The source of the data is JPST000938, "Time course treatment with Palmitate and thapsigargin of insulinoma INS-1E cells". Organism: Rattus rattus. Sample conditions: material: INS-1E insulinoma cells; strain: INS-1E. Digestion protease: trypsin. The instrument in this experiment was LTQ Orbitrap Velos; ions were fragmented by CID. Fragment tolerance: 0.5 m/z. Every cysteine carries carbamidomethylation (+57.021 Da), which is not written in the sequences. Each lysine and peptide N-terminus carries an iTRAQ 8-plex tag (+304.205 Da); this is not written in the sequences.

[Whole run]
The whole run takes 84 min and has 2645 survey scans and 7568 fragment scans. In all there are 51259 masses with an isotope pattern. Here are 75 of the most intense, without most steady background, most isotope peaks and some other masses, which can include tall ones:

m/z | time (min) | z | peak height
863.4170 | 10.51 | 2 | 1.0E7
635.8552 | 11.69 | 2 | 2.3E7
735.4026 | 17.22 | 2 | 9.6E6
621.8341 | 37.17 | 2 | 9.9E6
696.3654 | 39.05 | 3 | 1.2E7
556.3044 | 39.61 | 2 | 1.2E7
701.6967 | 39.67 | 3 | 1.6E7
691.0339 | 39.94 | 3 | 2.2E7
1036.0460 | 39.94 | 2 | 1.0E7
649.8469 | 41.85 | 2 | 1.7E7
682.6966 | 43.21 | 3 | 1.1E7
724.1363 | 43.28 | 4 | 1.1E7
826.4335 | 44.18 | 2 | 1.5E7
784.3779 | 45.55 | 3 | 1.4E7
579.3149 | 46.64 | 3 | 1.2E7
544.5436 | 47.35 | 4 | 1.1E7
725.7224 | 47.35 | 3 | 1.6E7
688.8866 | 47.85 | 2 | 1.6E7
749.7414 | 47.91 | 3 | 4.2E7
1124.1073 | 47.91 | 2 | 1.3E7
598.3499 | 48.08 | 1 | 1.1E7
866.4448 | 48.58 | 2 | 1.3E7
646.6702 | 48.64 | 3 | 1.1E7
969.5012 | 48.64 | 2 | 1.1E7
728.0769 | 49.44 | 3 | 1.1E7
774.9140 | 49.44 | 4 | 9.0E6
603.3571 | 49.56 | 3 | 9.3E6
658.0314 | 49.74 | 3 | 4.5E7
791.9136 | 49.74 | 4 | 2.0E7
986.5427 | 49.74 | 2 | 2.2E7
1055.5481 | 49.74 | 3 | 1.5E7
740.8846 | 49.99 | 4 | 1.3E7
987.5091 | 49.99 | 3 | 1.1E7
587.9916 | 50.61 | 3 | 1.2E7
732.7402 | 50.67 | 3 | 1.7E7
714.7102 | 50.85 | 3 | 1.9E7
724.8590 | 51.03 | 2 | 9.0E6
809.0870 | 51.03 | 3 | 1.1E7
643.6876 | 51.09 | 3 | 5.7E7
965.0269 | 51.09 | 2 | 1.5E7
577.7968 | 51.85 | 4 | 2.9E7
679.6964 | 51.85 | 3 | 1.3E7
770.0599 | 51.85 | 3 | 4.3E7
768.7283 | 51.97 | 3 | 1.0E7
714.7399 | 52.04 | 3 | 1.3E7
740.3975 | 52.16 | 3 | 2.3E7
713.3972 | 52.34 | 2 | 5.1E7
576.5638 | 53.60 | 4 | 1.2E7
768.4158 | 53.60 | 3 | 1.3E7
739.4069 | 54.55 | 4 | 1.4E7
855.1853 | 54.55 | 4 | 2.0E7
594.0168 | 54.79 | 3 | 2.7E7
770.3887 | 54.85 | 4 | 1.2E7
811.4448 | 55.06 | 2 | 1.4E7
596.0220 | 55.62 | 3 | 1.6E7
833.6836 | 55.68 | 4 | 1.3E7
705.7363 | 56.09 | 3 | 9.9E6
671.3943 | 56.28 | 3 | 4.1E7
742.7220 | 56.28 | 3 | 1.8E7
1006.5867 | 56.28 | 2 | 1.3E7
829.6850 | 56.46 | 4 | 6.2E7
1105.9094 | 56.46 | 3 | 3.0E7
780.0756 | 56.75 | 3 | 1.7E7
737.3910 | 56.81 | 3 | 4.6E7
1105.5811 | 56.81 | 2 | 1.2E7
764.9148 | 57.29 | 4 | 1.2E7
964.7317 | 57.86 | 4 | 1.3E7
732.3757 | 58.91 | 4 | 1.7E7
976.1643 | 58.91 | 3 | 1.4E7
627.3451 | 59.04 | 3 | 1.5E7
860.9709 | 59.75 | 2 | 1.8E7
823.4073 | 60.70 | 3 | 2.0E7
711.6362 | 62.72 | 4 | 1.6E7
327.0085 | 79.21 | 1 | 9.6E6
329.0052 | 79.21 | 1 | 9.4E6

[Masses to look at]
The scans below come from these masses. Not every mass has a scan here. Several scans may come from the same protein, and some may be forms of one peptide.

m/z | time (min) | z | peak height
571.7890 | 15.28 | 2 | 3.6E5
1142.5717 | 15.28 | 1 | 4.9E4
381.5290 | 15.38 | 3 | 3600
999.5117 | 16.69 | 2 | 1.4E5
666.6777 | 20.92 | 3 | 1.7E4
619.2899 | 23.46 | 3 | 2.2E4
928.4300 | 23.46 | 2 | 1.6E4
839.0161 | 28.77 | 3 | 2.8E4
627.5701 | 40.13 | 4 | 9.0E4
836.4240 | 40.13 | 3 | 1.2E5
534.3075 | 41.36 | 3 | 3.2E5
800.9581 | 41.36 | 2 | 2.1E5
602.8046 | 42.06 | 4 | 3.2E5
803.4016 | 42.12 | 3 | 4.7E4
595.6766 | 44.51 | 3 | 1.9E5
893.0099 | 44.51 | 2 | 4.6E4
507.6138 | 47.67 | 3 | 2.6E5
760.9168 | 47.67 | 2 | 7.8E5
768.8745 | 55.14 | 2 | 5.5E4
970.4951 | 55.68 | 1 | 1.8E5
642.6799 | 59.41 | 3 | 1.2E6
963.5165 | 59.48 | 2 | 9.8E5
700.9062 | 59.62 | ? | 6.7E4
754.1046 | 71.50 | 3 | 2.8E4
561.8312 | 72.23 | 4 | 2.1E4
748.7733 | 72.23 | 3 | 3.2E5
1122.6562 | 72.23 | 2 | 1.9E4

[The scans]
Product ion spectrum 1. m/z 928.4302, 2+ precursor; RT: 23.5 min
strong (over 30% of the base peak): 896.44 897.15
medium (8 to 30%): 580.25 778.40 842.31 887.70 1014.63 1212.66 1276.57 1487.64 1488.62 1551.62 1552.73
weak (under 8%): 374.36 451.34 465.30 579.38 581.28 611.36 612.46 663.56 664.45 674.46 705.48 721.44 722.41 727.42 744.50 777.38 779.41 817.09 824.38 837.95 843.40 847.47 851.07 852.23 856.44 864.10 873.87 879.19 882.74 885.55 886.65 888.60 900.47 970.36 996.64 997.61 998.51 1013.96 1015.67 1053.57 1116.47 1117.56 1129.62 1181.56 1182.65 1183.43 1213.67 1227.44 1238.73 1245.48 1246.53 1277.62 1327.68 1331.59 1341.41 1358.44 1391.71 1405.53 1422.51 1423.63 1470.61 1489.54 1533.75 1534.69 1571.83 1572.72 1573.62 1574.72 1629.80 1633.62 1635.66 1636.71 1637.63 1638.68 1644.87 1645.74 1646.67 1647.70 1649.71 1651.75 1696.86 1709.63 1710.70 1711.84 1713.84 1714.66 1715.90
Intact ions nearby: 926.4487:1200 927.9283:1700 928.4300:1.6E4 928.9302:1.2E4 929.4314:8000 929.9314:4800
Interpreted peaks: y1 at 451.34, y2 at 611.36, y5 at 1014.63, y6 at 1129.62, y7 at 1276.57, y8 at 1391.71, b1 at 465.30, b2 at 580.25, b4 at 842.31, b5 at 970.36, b6 at 1117.56, b7 at 1245.48, b8 at 1405.53, y3-H2O at 721.44, b4-H2O at 824.38, b7-H2O at 1227.44, b2 iso1 at 581.28, y2 iso1 at 612.46, b4 iso1 at 843.40, y5 iso1 at 1015.67, b7 iso1 at 1246.53, y7 iso1 at 1277.62
Assignment: CDM[+15.9949]DQFQCK
Posterior probability: 0.99

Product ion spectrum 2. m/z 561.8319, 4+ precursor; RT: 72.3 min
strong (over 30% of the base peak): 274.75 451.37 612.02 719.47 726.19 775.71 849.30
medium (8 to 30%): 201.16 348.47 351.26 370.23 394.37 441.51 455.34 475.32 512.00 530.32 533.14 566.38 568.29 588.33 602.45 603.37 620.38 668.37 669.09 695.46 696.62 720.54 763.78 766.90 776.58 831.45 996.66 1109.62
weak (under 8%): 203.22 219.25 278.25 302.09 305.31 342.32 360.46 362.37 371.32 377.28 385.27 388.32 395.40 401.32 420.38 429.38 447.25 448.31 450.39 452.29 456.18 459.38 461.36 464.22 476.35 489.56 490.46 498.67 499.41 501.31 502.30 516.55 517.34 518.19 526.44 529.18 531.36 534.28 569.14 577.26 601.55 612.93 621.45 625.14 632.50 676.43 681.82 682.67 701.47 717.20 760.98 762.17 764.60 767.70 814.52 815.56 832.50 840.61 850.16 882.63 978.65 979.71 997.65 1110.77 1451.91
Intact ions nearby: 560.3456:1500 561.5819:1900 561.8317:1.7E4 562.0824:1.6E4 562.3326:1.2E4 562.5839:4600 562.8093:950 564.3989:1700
Interpreted peaks: y1 at 451.37, y2²⁺ at 274.75, y3 at 695.46, y3²⁺ at 348.47, y5²⁺ at 455.34, y6²⁺ at 512.00, y7²⁺ at 568.29, y8²⁺ at 625.14, y10²⁺ at 763.78, b1 at 420.38, b3 at 620.38, b4 at 719.47, b5 at 882.63, b6 at 996.66, b7 at 1109.62, b8²⁺ at 612.02, b9²⁺ at 668.37, b10²⁺ at 726.19, b11²⁺ at 775.71, b12²⁺ at 849.30, y2-H2O at 530.32, b3-H2O at 602.45, b4-H2O at 701.47, b6-H2O at 978.65, y1 iso1 at 452.29, b3-H2O iso1 at 603.37, b3 iso1 at 621.45, y3 iso1 at 696.62, b4 iso1 at 720.54, b6-H2O iso1 at 979.71, b6 iso1 at 997.65, b7 iso1 at 1110.77
Assignment: DLSVYNLLLDVFPK
Posterior probability: 0.99

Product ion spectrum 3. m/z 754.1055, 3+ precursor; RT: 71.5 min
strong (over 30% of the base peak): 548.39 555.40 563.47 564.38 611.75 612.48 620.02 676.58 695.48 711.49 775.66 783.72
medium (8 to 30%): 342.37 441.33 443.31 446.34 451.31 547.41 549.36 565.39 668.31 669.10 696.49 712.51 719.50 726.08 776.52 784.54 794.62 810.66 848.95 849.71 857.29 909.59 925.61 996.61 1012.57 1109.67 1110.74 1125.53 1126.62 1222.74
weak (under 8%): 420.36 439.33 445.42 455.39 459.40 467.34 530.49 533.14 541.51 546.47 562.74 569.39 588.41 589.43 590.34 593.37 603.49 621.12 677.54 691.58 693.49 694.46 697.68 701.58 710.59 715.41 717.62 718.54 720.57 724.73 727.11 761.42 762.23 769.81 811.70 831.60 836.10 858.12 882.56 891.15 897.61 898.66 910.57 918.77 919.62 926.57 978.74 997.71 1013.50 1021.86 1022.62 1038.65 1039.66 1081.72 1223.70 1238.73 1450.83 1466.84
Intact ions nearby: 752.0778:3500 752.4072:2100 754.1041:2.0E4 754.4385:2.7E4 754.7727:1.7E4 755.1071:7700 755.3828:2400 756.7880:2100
Compared with scan 2, this peptide measures about 16.00 Da heavier. The peaks in common include that scan's b6, b7, b8²⁺, b9²⁺, b10²⁺, b11²⁺, b12²⁺ and y1. Shifted by that mass: scan 2's y3 to 711.49.
Interpreted peaks: y1 at 451.31, y2 at 564.38, y3 at 711.49, y4 at 810.66, y5 at 925.61, y6 at 1038.65, b1 at 420.36, b4 at 719.50, b5 at 882.56, b6 at 996.61, b7 at 1109.67, b7²⁺ at 555.40, b8 at 1222.74, b8²⁺ at 611.75, b9²⁺ at 668.31, b10 at 1450.83, b10²⁺ at 726.08, b11²⁺ at 775.66, b12²⁺ at 848.95, y2-NH3 at 547.41, y3-H2O at 693.49, y3-NH3 at 694.46, y2 iso1 at 565.39, y3 iso1 at 712.51, b4 iso1 at 720.57, y4 iso1 at 811.70, y5 iso1 at 926.57, b6 iso1 at 997.71, y6 iso1 at 1039.66, b7 iso1 at 1110.74, b8 iso1 at 1223.70
Assignment: DLSVYNLLLDVFP[+15.9949]K
Posterior probability: 0.75
Runners-up: something else, probability 0.25

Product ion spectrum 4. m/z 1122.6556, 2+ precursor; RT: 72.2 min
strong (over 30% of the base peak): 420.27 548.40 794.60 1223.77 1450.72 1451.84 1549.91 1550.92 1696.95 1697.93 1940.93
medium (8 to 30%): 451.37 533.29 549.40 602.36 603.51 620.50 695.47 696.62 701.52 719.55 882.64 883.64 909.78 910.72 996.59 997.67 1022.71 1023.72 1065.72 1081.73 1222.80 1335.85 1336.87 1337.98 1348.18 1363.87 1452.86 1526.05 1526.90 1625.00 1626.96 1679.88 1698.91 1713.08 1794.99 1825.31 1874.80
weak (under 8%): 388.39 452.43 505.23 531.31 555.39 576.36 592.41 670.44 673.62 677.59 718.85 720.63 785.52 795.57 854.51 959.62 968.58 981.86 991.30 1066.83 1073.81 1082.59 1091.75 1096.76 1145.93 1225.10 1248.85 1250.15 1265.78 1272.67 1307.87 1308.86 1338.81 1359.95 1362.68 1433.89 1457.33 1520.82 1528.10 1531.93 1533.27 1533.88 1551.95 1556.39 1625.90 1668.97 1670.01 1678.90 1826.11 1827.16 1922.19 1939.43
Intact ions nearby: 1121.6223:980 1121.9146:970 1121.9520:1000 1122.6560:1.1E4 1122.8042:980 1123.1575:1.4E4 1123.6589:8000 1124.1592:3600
Same neutral mass as scan 2, in a different charge state and at about the same time. Shared peaks include scan 2's b1, b3, b4, b5, b6, y1 and y3.
Interpreted peaks: y1 at 451.37, y2 at 548.40, y3 at 695.47, y4 at 794.60, y5 at 909.78, y6 at 1022.71, y8 at 1248.85, y10 at 1526.05, y11 at 1625.00, y13 at 1825.31, b1 at 420.27, b2 at 533.29, b3 at 620.50, b4 at 719.55, b5 at 882.64, b6 at 996.59, b8 at 1222.80, b9 at 1335.85, b10 at 1450.72, b11 at 1549.91, b12 at 1696.95, y2-NH3 at 531.31, b3-H2O at 602.36, b4-H2O at 701.52, b7-H2O at 1091.75, b10-NH3 at 1433.89, b11-H2O at 1531.93, b12-H2O at 1678.90, b12-NH3 at 1679.88, a3 at 592.41, a5 at 854.51, a6 at 968.58, a9 at 1307.87, a12 at 1668.97, y1 iso1 at 452.43, y2 iso1 at 549.40, y3 iso1 at 696.62, b4 iso1 at 720.63, y4 iso1 at 795.57, y5 iso1 at 910.72, b6 iso1 at 997.67, b9 iso1 at 1336.87, y10 iso1 at 1526.90, b11 iso1 at 1550.92, y11 iso1 at 1625.90
Assignment: DLSVYNLLLDVFPK
Posterior probability: 0.99

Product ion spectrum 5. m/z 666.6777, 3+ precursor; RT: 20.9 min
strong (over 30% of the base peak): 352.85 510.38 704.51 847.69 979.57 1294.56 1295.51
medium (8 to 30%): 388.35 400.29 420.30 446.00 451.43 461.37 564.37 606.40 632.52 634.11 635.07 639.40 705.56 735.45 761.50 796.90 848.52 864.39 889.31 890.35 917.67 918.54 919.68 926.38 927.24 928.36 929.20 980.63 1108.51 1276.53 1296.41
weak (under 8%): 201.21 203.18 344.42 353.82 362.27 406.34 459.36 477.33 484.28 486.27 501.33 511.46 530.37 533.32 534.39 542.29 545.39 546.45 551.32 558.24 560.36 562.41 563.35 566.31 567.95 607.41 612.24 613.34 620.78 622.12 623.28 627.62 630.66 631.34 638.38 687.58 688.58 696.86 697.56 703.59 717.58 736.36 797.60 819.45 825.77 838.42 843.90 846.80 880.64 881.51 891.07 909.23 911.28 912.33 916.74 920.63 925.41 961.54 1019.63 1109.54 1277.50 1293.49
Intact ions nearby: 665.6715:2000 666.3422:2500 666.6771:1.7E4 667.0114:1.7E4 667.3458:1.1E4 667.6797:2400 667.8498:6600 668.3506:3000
Interpreted peaks: y3 at 704.51, y3²⁺ at 352.85, y4 at 819.45, y5²⁺ at 446.00, y6 at 1019.63, y6²⁺ at 510.38, y7²⁺ at 567.95, y8²⁺ at 632.52, y10²⁺ at 761.50, y11²⁺ at 796.90, b1 at 406.34, b2 at 477.33, b3 at 606.40, b4 at 735.45, b5 at 864.39, b6 at 979.57, b7 at 1108.51, b9 at 1294.56, b2-H2O at 459.36, b9-H2O at 1276.53, y3 iso1 at 705.56, b4 iso1 at 736.36, b6 iso1 at 980.63, b7 iso1 at 1109.54, b9-H2O iso1 at 1277.50, b9 iso1 at 1295.51
Assignment: TAEEEDEADPKR
Posterior probability: 0.99

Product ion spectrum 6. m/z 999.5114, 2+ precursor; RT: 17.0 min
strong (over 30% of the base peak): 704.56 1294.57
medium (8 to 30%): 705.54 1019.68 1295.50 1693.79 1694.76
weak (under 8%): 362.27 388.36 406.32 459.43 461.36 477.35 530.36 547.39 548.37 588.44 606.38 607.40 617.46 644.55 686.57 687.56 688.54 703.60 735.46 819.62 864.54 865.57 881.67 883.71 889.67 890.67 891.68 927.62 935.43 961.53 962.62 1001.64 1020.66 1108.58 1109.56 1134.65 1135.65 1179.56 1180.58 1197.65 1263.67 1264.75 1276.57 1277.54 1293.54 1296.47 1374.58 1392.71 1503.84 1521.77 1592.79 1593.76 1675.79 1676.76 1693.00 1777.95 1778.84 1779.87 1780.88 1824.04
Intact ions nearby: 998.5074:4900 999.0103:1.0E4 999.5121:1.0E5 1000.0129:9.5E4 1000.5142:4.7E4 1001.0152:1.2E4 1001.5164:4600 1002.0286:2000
The same neutral mass as scan 5, at another charge, but 4 min earlier. The peaks in common include scan 5's b2, b3, b4, b5, b7, b9, y3 and y6.
Interpreted peaks: y3 at 704.56, y5 at 890.67, y6 at 1019.68, y7 at 1134.65, y8 at 1263.67, y9 at 1392.71, y11 at 1592.79, b1 at 406.32, b2 at 477.35, b3 at 606.38, b4 at 735.46, b5 at 864.54, b7 at 1108.58, b8 at 1179.56, b9 at 1294.57, y3-H2O at 686.57, y3-NH3 at 687.56, y6-H2O at 1001.64, b6-H2O at 961.53, b9-H2O at 1276.57, y3-NH3 iso1 at 688.54, y3 iso1 at 705.54, b5 iso1 at 865.57, y5 iso1 at 891.68, b6-H2O iso1 at 962.62, y6 iso1 at 1020.66, b7 iso1 at 1109.56, y7 iso1 at 1135.65, b8 iso1 at 1180.58, y8 iso1 at 1264.75, b9-H2O iso1 at 1277.54, b9 iso1 at 1295.50, y11 iso1 at 1593.76
Assignment: TAEEEDEADPKR
Posterior probability: 0.99

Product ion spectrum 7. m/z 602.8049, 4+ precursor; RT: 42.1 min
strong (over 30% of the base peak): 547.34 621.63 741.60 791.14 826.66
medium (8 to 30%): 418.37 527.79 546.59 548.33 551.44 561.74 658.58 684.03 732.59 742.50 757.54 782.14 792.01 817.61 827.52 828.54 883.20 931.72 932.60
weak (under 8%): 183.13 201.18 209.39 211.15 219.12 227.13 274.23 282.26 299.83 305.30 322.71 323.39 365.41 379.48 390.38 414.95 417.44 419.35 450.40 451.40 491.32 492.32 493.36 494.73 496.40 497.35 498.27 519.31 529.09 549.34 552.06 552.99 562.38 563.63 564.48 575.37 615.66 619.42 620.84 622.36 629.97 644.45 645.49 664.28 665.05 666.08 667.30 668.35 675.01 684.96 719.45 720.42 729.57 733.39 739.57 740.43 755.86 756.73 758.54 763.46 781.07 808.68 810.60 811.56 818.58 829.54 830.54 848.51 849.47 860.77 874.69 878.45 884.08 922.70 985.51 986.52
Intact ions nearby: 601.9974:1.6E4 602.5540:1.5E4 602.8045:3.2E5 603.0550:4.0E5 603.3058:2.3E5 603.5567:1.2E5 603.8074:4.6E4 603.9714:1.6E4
Interpreted peaks: y4 at 491.32, y6 at 719.45, y7 at 848.51, y8 at 985.51, y9²⁺ at 561.74, y10²⁺ at 619.42, y11²⁺ at 684.03, y12²⁺ at 741.60, y13²⁺ at 791.14, y13³⁺ at 527.79, y14²⁺ at 826.66, y14³⁺ at 551.44, y15²⁺ at 883.20, y16²⁺ at 931.72, y16³⁺ at 621.63, b1 at 418.37, b2 at 547.34, b3 at 644.45, b4 at 757.54, y12-H2O²⁺ at 732.59, y13-H2O²⁺ at 782.14, y14-H2O²⁺ at 817.61, a2 at 519.31, b1 iso1 at 419.35, y4 iso1 at 492.32, b2 iso1 at 548.33, b3 iso1 at 645.49, y6 iso1 at 720.42, b4 iso1 at 758.54, y7 iso1 at 849.47, y8 iso1 at 986.52
Assignment: LEPLAVDEDHHEDLTQSR
Posterior probability: 0.99

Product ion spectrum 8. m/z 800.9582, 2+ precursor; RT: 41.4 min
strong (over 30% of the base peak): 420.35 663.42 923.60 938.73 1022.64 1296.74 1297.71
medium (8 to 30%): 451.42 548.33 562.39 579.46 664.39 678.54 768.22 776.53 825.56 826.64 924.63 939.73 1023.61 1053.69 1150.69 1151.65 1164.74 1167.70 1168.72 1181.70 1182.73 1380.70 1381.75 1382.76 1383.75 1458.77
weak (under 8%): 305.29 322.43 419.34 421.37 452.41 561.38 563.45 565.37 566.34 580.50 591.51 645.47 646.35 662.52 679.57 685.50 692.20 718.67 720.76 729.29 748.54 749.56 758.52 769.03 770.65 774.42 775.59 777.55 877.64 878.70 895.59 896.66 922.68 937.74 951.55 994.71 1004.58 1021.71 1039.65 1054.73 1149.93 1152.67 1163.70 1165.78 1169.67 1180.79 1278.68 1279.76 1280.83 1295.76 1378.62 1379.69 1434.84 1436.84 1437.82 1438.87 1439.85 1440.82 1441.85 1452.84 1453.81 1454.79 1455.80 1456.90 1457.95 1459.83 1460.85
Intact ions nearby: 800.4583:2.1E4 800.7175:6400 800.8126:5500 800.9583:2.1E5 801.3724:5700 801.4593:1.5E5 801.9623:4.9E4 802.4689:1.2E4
Interpreted peaks: y1 at 451.42, y2 at 579.46, y3 at 678.54, y4 at 825.56, y5 at 938.73, y6 at 1053.69, y7 at 1181.70, b1 at 420.35, b2 at 548.33, b3 at 663.42, b4 at 776.53, b5 at 923.60, b6 at 1022.64, b7 at 1150.69, y2-NH3 at 562.39, y7-H2O at 1163.70, y7-NH3 at 1164.74, b3-H2O at 645.47, b4-H2O at 758.52, b6-H2O at 1004.58, a4 at 748.54, a5 at 895.59, b1 iso1 at 421.37, y1 iso1 at 452.41, y2-NH3 iso1 at 563.45, y2 iso1 at 580.50, b3 iso1 at 664.39, y3 iso1 at 679.57, b4 iso1 at 777.55, y4 iso1 at 826.64, b5 iso1 at 924.63, y5 iso1 at 939.73, b6 iso1 at 1023.61, y6 iso1 at 1054.73, b7 iso1 at 1151.65, y7-NH3 iso1 at 1165.78, y7 iso1 at 1182.73
Assignment: DQDIFVQK
Posterior probability: 0.99

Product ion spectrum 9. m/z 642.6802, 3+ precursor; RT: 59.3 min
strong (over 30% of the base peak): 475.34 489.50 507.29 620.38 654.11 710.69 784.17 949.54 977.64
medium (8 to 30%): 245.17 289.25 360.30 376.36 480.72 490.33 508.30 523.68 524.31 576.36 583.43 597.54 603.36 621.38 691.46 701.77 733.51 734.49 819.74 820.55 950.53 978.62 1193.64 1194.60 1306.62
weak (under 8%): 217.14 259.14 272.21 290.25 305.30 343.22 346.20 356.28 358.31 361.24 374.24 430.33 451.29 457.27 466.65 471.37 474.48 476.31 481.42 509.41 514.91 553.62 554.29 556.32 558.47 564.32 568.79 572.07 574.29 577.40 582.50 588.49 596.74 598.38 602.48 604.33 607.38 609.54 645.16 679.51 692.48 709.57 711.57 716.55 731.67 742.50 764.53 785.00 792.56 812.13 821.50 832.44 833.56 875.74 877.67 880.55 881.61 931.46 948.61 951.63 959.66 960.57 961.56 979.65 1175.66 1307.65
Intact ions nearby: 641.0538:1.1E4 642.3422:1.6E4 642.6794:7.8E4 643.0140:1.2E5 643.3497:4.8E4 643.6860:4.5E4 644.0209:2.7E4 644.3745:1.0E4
Interpreted peaks: y2 at 289.25, y3 at 360.30, y4 at 507.29, y5 at 620.38, y6 at 733.51, y7 at 880.55, y8 at 977.64, y8²⁺ at 489.50, b1 at 376.36, b2 at 475.34, b3 at 576.36, b4 at 691.46, b6 at 949.54, b7²⁺ at 523.68, b8 at 1193.64, b8²⁺ at 597.54, b9 at 1306.62, b9²⁺ at 654.11, b10²⁺ at 710.69, b11²⁺ at 784.17, b12²⁺ at 819.74, y2-NH3 at 272.21, y3-NH3 at 343.22, y5-NH3 at 603.36, b3-H2O at 558.47, b8-H2O at 1175.66, y3 iso1 at 361.24, b2 iso1 at 476.31, y4 iso1 at 508.30, b3 iso1 at 577.40, y5-NH3 iso1 at 604.33, y5 iso1 at 621.38, b4 iso1 at 692.48, y6 iso1 at 734.49, y7 iso1 at 881.61, b6 iso1 at 950.53, y8 iso1 at 978.62, b8 iso1 at 1194.60, b9 iso1 at 1307.65
Assignment: AVTDEEPFLIFANR
Posterior probability: 0.99

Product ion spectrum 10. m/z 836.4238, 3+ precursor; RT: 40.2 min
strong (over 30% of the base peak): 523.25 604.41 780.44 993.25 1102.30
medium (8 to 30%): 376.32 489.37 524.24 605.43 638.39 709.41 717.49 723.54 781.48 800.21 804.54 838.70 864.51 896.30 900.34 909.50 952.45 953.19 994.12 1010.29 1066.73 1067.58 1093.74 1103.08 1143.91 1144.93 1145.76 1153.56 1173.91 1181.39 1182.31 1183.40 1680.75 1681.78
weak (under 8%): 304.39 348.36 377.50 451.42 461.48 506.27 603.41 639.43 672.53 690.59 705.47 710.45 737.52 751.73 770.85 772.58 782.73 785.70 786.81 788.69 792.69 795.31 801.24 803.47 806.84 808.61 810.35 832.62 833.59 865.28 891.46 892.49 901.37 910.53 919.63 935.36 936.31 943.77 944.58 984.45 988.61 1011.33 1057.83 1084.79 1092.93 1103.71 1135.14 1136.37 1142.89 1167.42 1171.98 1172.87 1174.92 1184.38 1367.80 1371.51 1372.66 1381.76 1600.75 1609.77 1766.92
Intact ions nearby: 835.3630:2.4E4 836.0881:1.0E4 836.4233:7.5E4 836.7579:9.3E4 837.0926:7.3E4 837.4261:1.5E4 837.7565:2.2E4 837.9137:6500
Interpreted peaks: y4 at 523.25, y5 at 638.39, y6 at 709.41, y7 at 780.44, y8 at 909.50, y12²⁺ at 838.70, y13²⁺ at 896.30, y14²⁺ at 952.45, y15²⁺ at 1010.29, y16²⁺ at 1066.73, b1 at 376.32, b2 at 489.37, b3 at 604.41, b4 at 717.49, b5 at 832.62, b6 at 919.63, b9²⁺ at 800.21, b10²⁺ at 864.51, b11²⁺ at 900.34, b13²⁺ at 993.25, y4-NH3 at 506.27, b7-H2O at 988.61, a1 at 348.36, a2 at 461.48, a5 at 804.54, b1 iso1 at 377.50, y4 iso1 at 524.24, b3 iso1 at 605.43, y5 iso1 at 639.43, y6 iso1 at 710.45, y7 iso1 at 781.48, y8 iso1 at 910.53
Assignment: ALDLDSSCKEAADGYQR
Posterior probability: 0.99

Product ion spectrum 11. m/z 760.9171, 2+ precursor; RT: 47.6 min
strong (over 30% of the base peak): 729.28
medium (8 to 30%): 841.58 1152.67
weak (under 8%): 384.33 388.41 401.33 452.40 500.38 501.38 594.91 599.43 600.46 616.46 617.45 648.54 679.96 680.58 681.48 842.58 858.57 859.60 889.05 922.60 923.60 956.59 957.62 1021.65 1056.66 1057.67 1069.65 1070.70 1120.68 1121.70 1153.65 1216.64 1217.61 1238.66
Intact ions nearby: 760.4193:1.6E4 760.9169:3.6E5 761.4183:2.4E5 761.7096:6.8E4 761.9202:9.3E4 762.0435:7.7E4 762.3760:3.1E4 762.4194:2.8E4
Interpreted peaks: y3 at 401.33, y4 at 500.38, y5 at 599.43, y7 at 841.58, y8 at 956.59, y9 at 1069.65, b3 at 680.58, b5 at 922.60, b6 at 1021.65, b7 at 1120.68, y5 iso1 at 600.46, b3 iso1 at 681.48, y7 iso1 at 842.58, b5 iso1 at 923.60, y9 iso1 at 1070.70, b7 iso1 at 1121.70
Assignment: M[+15.9949]LDLEVVPER
Posterior probability: 0.99

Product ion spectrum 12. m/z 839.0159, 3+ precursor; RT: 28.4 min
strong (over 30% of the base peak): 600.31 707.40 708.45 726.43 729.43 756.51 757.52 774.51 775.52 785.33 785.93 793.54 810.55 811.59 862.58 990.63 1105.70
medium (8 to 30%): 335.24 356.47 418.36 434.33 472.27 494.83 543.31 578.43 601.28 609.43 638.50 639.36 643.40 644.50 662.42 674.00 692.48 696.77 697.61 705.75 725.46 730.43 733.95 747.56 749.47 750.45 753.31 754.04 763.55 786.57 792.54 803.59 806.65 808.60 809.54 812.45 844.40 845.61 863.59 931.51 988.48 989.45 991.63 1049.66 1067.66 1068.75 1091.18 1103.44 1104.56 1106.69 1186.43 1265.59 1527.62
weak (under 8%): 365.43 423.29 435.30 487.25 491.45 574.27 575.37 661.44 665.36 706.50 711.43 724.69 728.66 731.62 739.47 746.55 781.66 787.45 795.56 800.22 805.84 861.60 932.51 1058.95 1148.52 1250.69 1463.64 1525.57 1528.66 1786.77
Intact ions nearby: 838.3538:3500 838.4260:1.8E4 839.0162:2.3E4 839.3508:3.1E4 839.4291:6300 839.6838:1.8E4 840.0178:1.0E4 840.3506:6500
Interpreted peaks: y2 at 335.24, y3 at 472.27, y4 at 543.31, y5 at 600.31, y6 at 729.43, y6²⁺ at 365.43, y7 at 844.40, y8 at 931.51, y9 at 988.48, y9²⁺ at 494.83, y10 at 1103.44, y11 at 1250.69, y12²⁺ at 705.75, y13 at 1525.57, y13²⁺ at 763.55, y18²⁺ at 1049.66, b1 at 418.36, b2 at 578.43, b3 at 692.48, b4 at 749.47, b5 at 862.58, b6 at 990.63, b7 at 1105.70, b8 at 1265.59, b10 at 1527.62, b13 at 1786.77, b17²⁺ at 1091.18, y6-H2O at 711.43, y5 iso1 at 601.28, y6 iso1 at 730.43, b4 iso1 at 750.45, b5 iso1 at 863.59, y8 iso1 at 932.51, y9 iso1 at 989.45, b6 iso1 at 991.63, y10 iso1 at 1104.56, b7 iso1 at 1106.69, b10 iso1 at 1528.66
Assignment: LCNGIQDCM[+15.9949]DGSDEGAHCR
Posterior probability: 0.99

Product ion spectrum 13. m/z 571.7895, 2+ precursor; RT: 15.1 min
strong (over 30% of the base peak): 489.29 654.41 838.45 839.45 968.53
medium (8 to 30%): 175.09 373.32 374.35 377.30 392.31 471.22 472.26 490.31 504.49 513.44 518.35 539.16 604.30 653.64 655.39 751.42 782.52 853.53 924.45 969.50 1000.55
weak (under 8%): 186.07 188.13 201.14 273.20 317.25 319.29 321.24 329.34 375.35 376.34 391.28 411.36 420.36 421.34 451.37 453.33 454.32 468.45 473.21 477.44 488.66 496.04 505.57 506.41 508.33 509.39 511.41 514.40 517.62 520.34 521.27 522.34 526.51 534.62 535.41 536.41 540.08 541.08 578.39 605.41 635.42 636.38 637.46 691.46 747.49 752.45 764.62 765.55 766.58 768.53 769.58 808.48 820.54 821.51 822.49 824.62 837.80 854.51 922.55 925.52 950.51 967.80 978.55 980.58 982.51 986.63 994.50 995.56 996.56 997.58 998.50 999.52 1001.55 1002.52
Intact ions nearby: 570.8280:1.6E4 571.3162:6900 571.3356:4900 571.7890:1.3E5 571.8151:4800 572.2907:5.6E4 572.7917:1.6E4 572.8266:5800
Interpreted peaks: y1 at 175.09, y4 at 489.29, y5 at 604.30, y6 at 751.42, b1 at 392.31, b3 at 654.41, b4 at 782.52, b5 at 853.53, b6 at 968.53, y2-NH3 at 273.20, y4-H2O at 471.22, b2-H2O at 521.27, b3-H2O at 636.38, b6-H2O at 950.51, a2 at 511.41, y4 iso1 at 490.31, y5 iso1 at 605.41, b3-H2O iso1 at 637.46, b3 iso1 at 655.39, y6 iso1 at 752.45, b5 iso1 at 854.51, b6 iso1 at 969.50
Assignment: SFDQADR
Posterior probability: 0.98

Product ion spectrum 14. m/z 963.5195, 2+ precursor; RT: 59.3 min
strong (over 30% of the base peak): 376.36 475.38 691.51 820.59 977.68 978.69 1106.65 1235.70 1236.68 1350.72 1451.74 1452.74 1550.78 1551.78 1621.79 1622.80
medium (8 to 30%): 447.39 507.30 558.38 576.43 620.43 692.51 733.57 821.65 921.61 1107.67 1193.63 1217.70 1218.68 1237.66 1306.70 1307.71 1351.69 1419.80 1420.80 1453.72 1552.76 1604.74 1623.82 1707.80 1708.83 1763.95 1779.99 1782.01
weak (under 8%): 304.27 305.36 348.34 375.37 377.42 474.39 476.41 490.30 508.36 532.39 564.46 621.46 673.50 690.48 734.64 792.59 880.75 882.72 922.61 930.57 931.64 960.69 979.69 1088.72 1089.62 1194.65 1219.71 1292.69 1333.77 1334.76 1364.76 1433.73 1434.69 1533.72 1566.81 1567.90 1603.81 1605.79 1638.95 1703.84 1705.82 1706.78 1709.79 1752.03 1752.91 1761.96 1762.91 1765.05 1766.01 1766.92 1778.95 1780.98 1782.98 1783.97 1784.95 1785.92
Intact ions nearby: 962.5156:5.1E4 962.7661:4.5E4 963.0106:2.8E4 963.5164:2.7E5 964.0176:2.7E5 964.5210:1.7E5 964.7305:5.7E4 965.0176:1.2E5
The same neutral mass as scan 9, at another charge and at about the same time. Recurring here: scan 9's b3, b4, b8, b9, y4, y5, y6 and y8.
Interpreted peaks: y4 at 507.30, y5 at 620.43, y6 at 733.57, y8 at 977.68, y9 at 1106.65, y10 at 1235.70, y11 at 1350.72, y12 at 1451.74, y13 at 1550.78, b1 at 376.36, b2 at 475.38, b3 at 576.43, b4 at 691.51, b5 at 820.59, b8 at 1193.63, b9 at 1306.70, b10 at 1419.80, b11 at 1566.81, b13 at 1752.03, y4-NH3 at 490.30, y9-H2O at 1088.72, y10-H2O at 1217.70, y11-NH3 at 1333.77, y12-H2O at 1433.73, y12-NH3 at 1434.69, y13-NH3 at 1533.72, b3-H2O at 558.38, b4-H2O at 673.50, b6-H2O at 931.64, a1 at 348.34, a2 at 447.39, a5 at 792.59, a6 at 921.61, b1 iso1 at 377.42, b2 iso1 at 476.41, y4 iso1 at 508.36, y5 iso1 at 621.46, b4 iso1 at 692.51, y6 iso1 at 734.64, b5 iso1 at 821.65, y8 iso1 at 978.69, y9 iso1 at 1107.67, b8 iso1 at 1194.65, y10 iso1 at 1236.68, b9 iso1 at 1307.71, y11-NH3 iso1 at 1334.76, y11 iso1 at 1351.69, b10 iso1 at 1420.80, y12 iso1 at 1452.74, y13 iso1 at 1551.78, b11 iso1 at 1567.90, b13 iso1 at 1752.91
Assignment: AVTDEEPFLIFANR
Posterior probability: 0.99

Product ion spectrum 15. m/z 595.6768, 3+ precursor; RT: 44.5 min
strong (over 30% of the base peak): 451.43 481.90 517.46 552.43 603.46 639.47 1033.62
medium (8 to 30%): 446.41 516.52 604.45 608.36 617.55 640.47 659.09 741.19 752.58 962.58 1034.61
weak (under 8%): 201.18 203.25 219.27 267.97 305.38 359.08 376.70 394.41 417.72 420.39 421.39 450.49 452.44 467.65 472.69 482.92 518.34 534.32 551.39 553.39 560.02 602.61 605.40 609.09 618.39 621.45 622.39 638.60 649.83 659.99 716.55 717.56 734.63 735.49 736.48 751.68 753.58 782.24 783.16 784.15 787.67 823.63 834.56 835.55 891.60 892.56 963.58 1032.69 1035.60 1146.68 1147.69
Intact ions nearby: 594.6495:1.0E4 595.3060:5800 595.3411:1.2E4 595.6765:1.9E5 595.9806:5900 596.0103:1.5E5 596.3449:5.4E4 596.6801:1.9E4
Interpreted peaks: y1 at 451.43, y2 at 552.43, y3 at 639.47, y4 at 752.58, y5 at 823.63, b1 at 420.39, b4 at 735.49, b5 at 834.56, b6 at 891.60, b6²⁺ at 446.41, b7 at 962.58, b7²⁺ at 481.90, b8 at 1033.62, b8²⁺ at 517.46, b9 at 1146.68, b10²⁺ at 617.55, y3-H2O at 621.45, y4-H2O at 734.63, y8-H2O at 1032.69, b10-H2O²⁺ at 608.36, b11-H2O²⁺ at 659.09, y1 iso1 at 452.44, y2 iso1 at 553.39, y3 iso1 at 640.47, b4 iso1 at 736.48, y4 iso1 at 753.58, b5 iso1 at 835.55, b6 iso1 at 892.56, b7 iso1 at 963.58, b8 iso1 at 1034.61, b9 iso1 at 1147.69
Assignment: DSDIVGAAISTK
Posterior probability: 0.99

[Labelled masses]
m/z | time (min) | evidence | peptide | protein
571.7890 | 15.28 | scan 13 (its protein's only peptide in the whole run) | SFDQADR | Huwe1 (rests on one peptide)
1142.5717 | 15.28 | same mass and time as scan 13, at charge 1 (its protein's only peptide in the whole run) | SFDQADR | Huwe1 (rests on one peptide)
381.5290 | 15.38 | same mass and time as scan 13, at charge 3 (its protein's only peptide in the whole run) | SFDQADR | Huwe1 (rests on one peptide)
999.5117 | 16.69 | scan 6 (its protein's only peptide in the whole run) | TAEEEDEADPKR | Ptms (rests on one peptide)
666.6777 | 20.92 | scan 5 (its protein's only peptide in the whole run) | TAEEEDEADPKR | Ptms (rests on one peptide)
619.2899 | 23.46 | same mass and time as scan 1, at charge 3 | CDM[+15.9949]DQFQCK | Lrp1
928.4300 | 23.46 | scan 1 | CDM[+15.9949]DQFQCK | Lrp1
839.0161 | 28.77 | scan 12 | LCNGIQDCM[+15.9949]DGSDEGAHCR | Lrp1
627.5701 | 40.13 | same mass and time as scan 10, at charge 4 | ALDLDSSCKEAADGYQR | Stip1
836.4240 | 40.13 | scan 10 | ALDLDSSCKEAADGYQR | Stip1
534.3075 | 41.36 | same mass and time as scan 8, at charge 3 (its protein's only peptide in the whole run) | DQDIFVQK | Blvra (rests on one peptide)
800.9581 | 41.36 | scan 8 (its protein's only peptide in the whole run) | DQDIFVQK | Blvra (rests on one peptide)
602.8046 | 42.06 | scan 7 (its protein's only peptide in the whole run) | LEPLAVDEDHHEDLTQSR | Dhps (rests on one peptide)
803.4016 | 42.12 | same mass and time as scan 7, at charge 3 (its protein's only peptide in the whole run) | LEPLAVDEDHHEDLTQSR | Dhps (rests on one peptide)
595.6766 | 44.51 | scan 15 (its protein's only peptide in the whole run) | DSDIVGAAISTK | Xkr7 (rests on one peptide)
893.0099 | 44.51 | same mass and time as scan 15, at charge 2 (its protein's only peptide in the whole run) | DSDIVGAAISTK | Xkr7 (rests on one peptide)
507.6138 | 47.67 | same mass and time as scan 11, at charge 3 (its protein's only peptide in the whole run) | M[+15.9949]LDLEVVPER | Phaf1 (rests on one peptide)
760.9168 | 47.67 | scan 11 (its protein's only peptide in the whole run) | M[+15.9949]LDLEVVPER | Phaf1 (rests on one peptide)
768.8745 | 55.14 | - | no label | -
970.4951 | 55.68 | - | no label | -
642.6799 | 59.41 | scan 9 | AVTDEEPFLIFANR | Lrp1
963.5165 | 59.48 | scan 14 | AVTDEEPFLIFANR | Lrp1
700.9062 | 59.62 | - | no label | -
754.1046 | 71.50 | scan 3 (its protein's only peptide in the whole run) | DLSVYNLLLDVFP[+15.9949]K (uncertain) | Ecsit, if the peptide is right (rests on one peptide)
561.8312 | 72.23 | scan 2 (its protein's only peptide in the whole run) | DLSVYNLLLDVFPK | Ecsit (rests on one peptide)
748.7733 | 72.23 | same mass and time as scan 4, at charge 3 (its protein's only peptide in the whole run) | DLSVYNLLLDVFPK | Ecsit (rests on one peptide)
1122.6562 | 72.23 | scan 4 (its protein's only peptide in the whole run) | DLSVYNLLLDVFPK | Ecsit (rests on one peptide)

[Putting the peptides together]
- Scans 1, 9, 12 and 14: 3 peptides of Prolow-density lipoprotein receptor-related protein 1 (Lrp1, G3V928, Rattus norvegicus). These scans cover residues 92-110, 3024-3037 and 3614-3622 of its 4545 residues.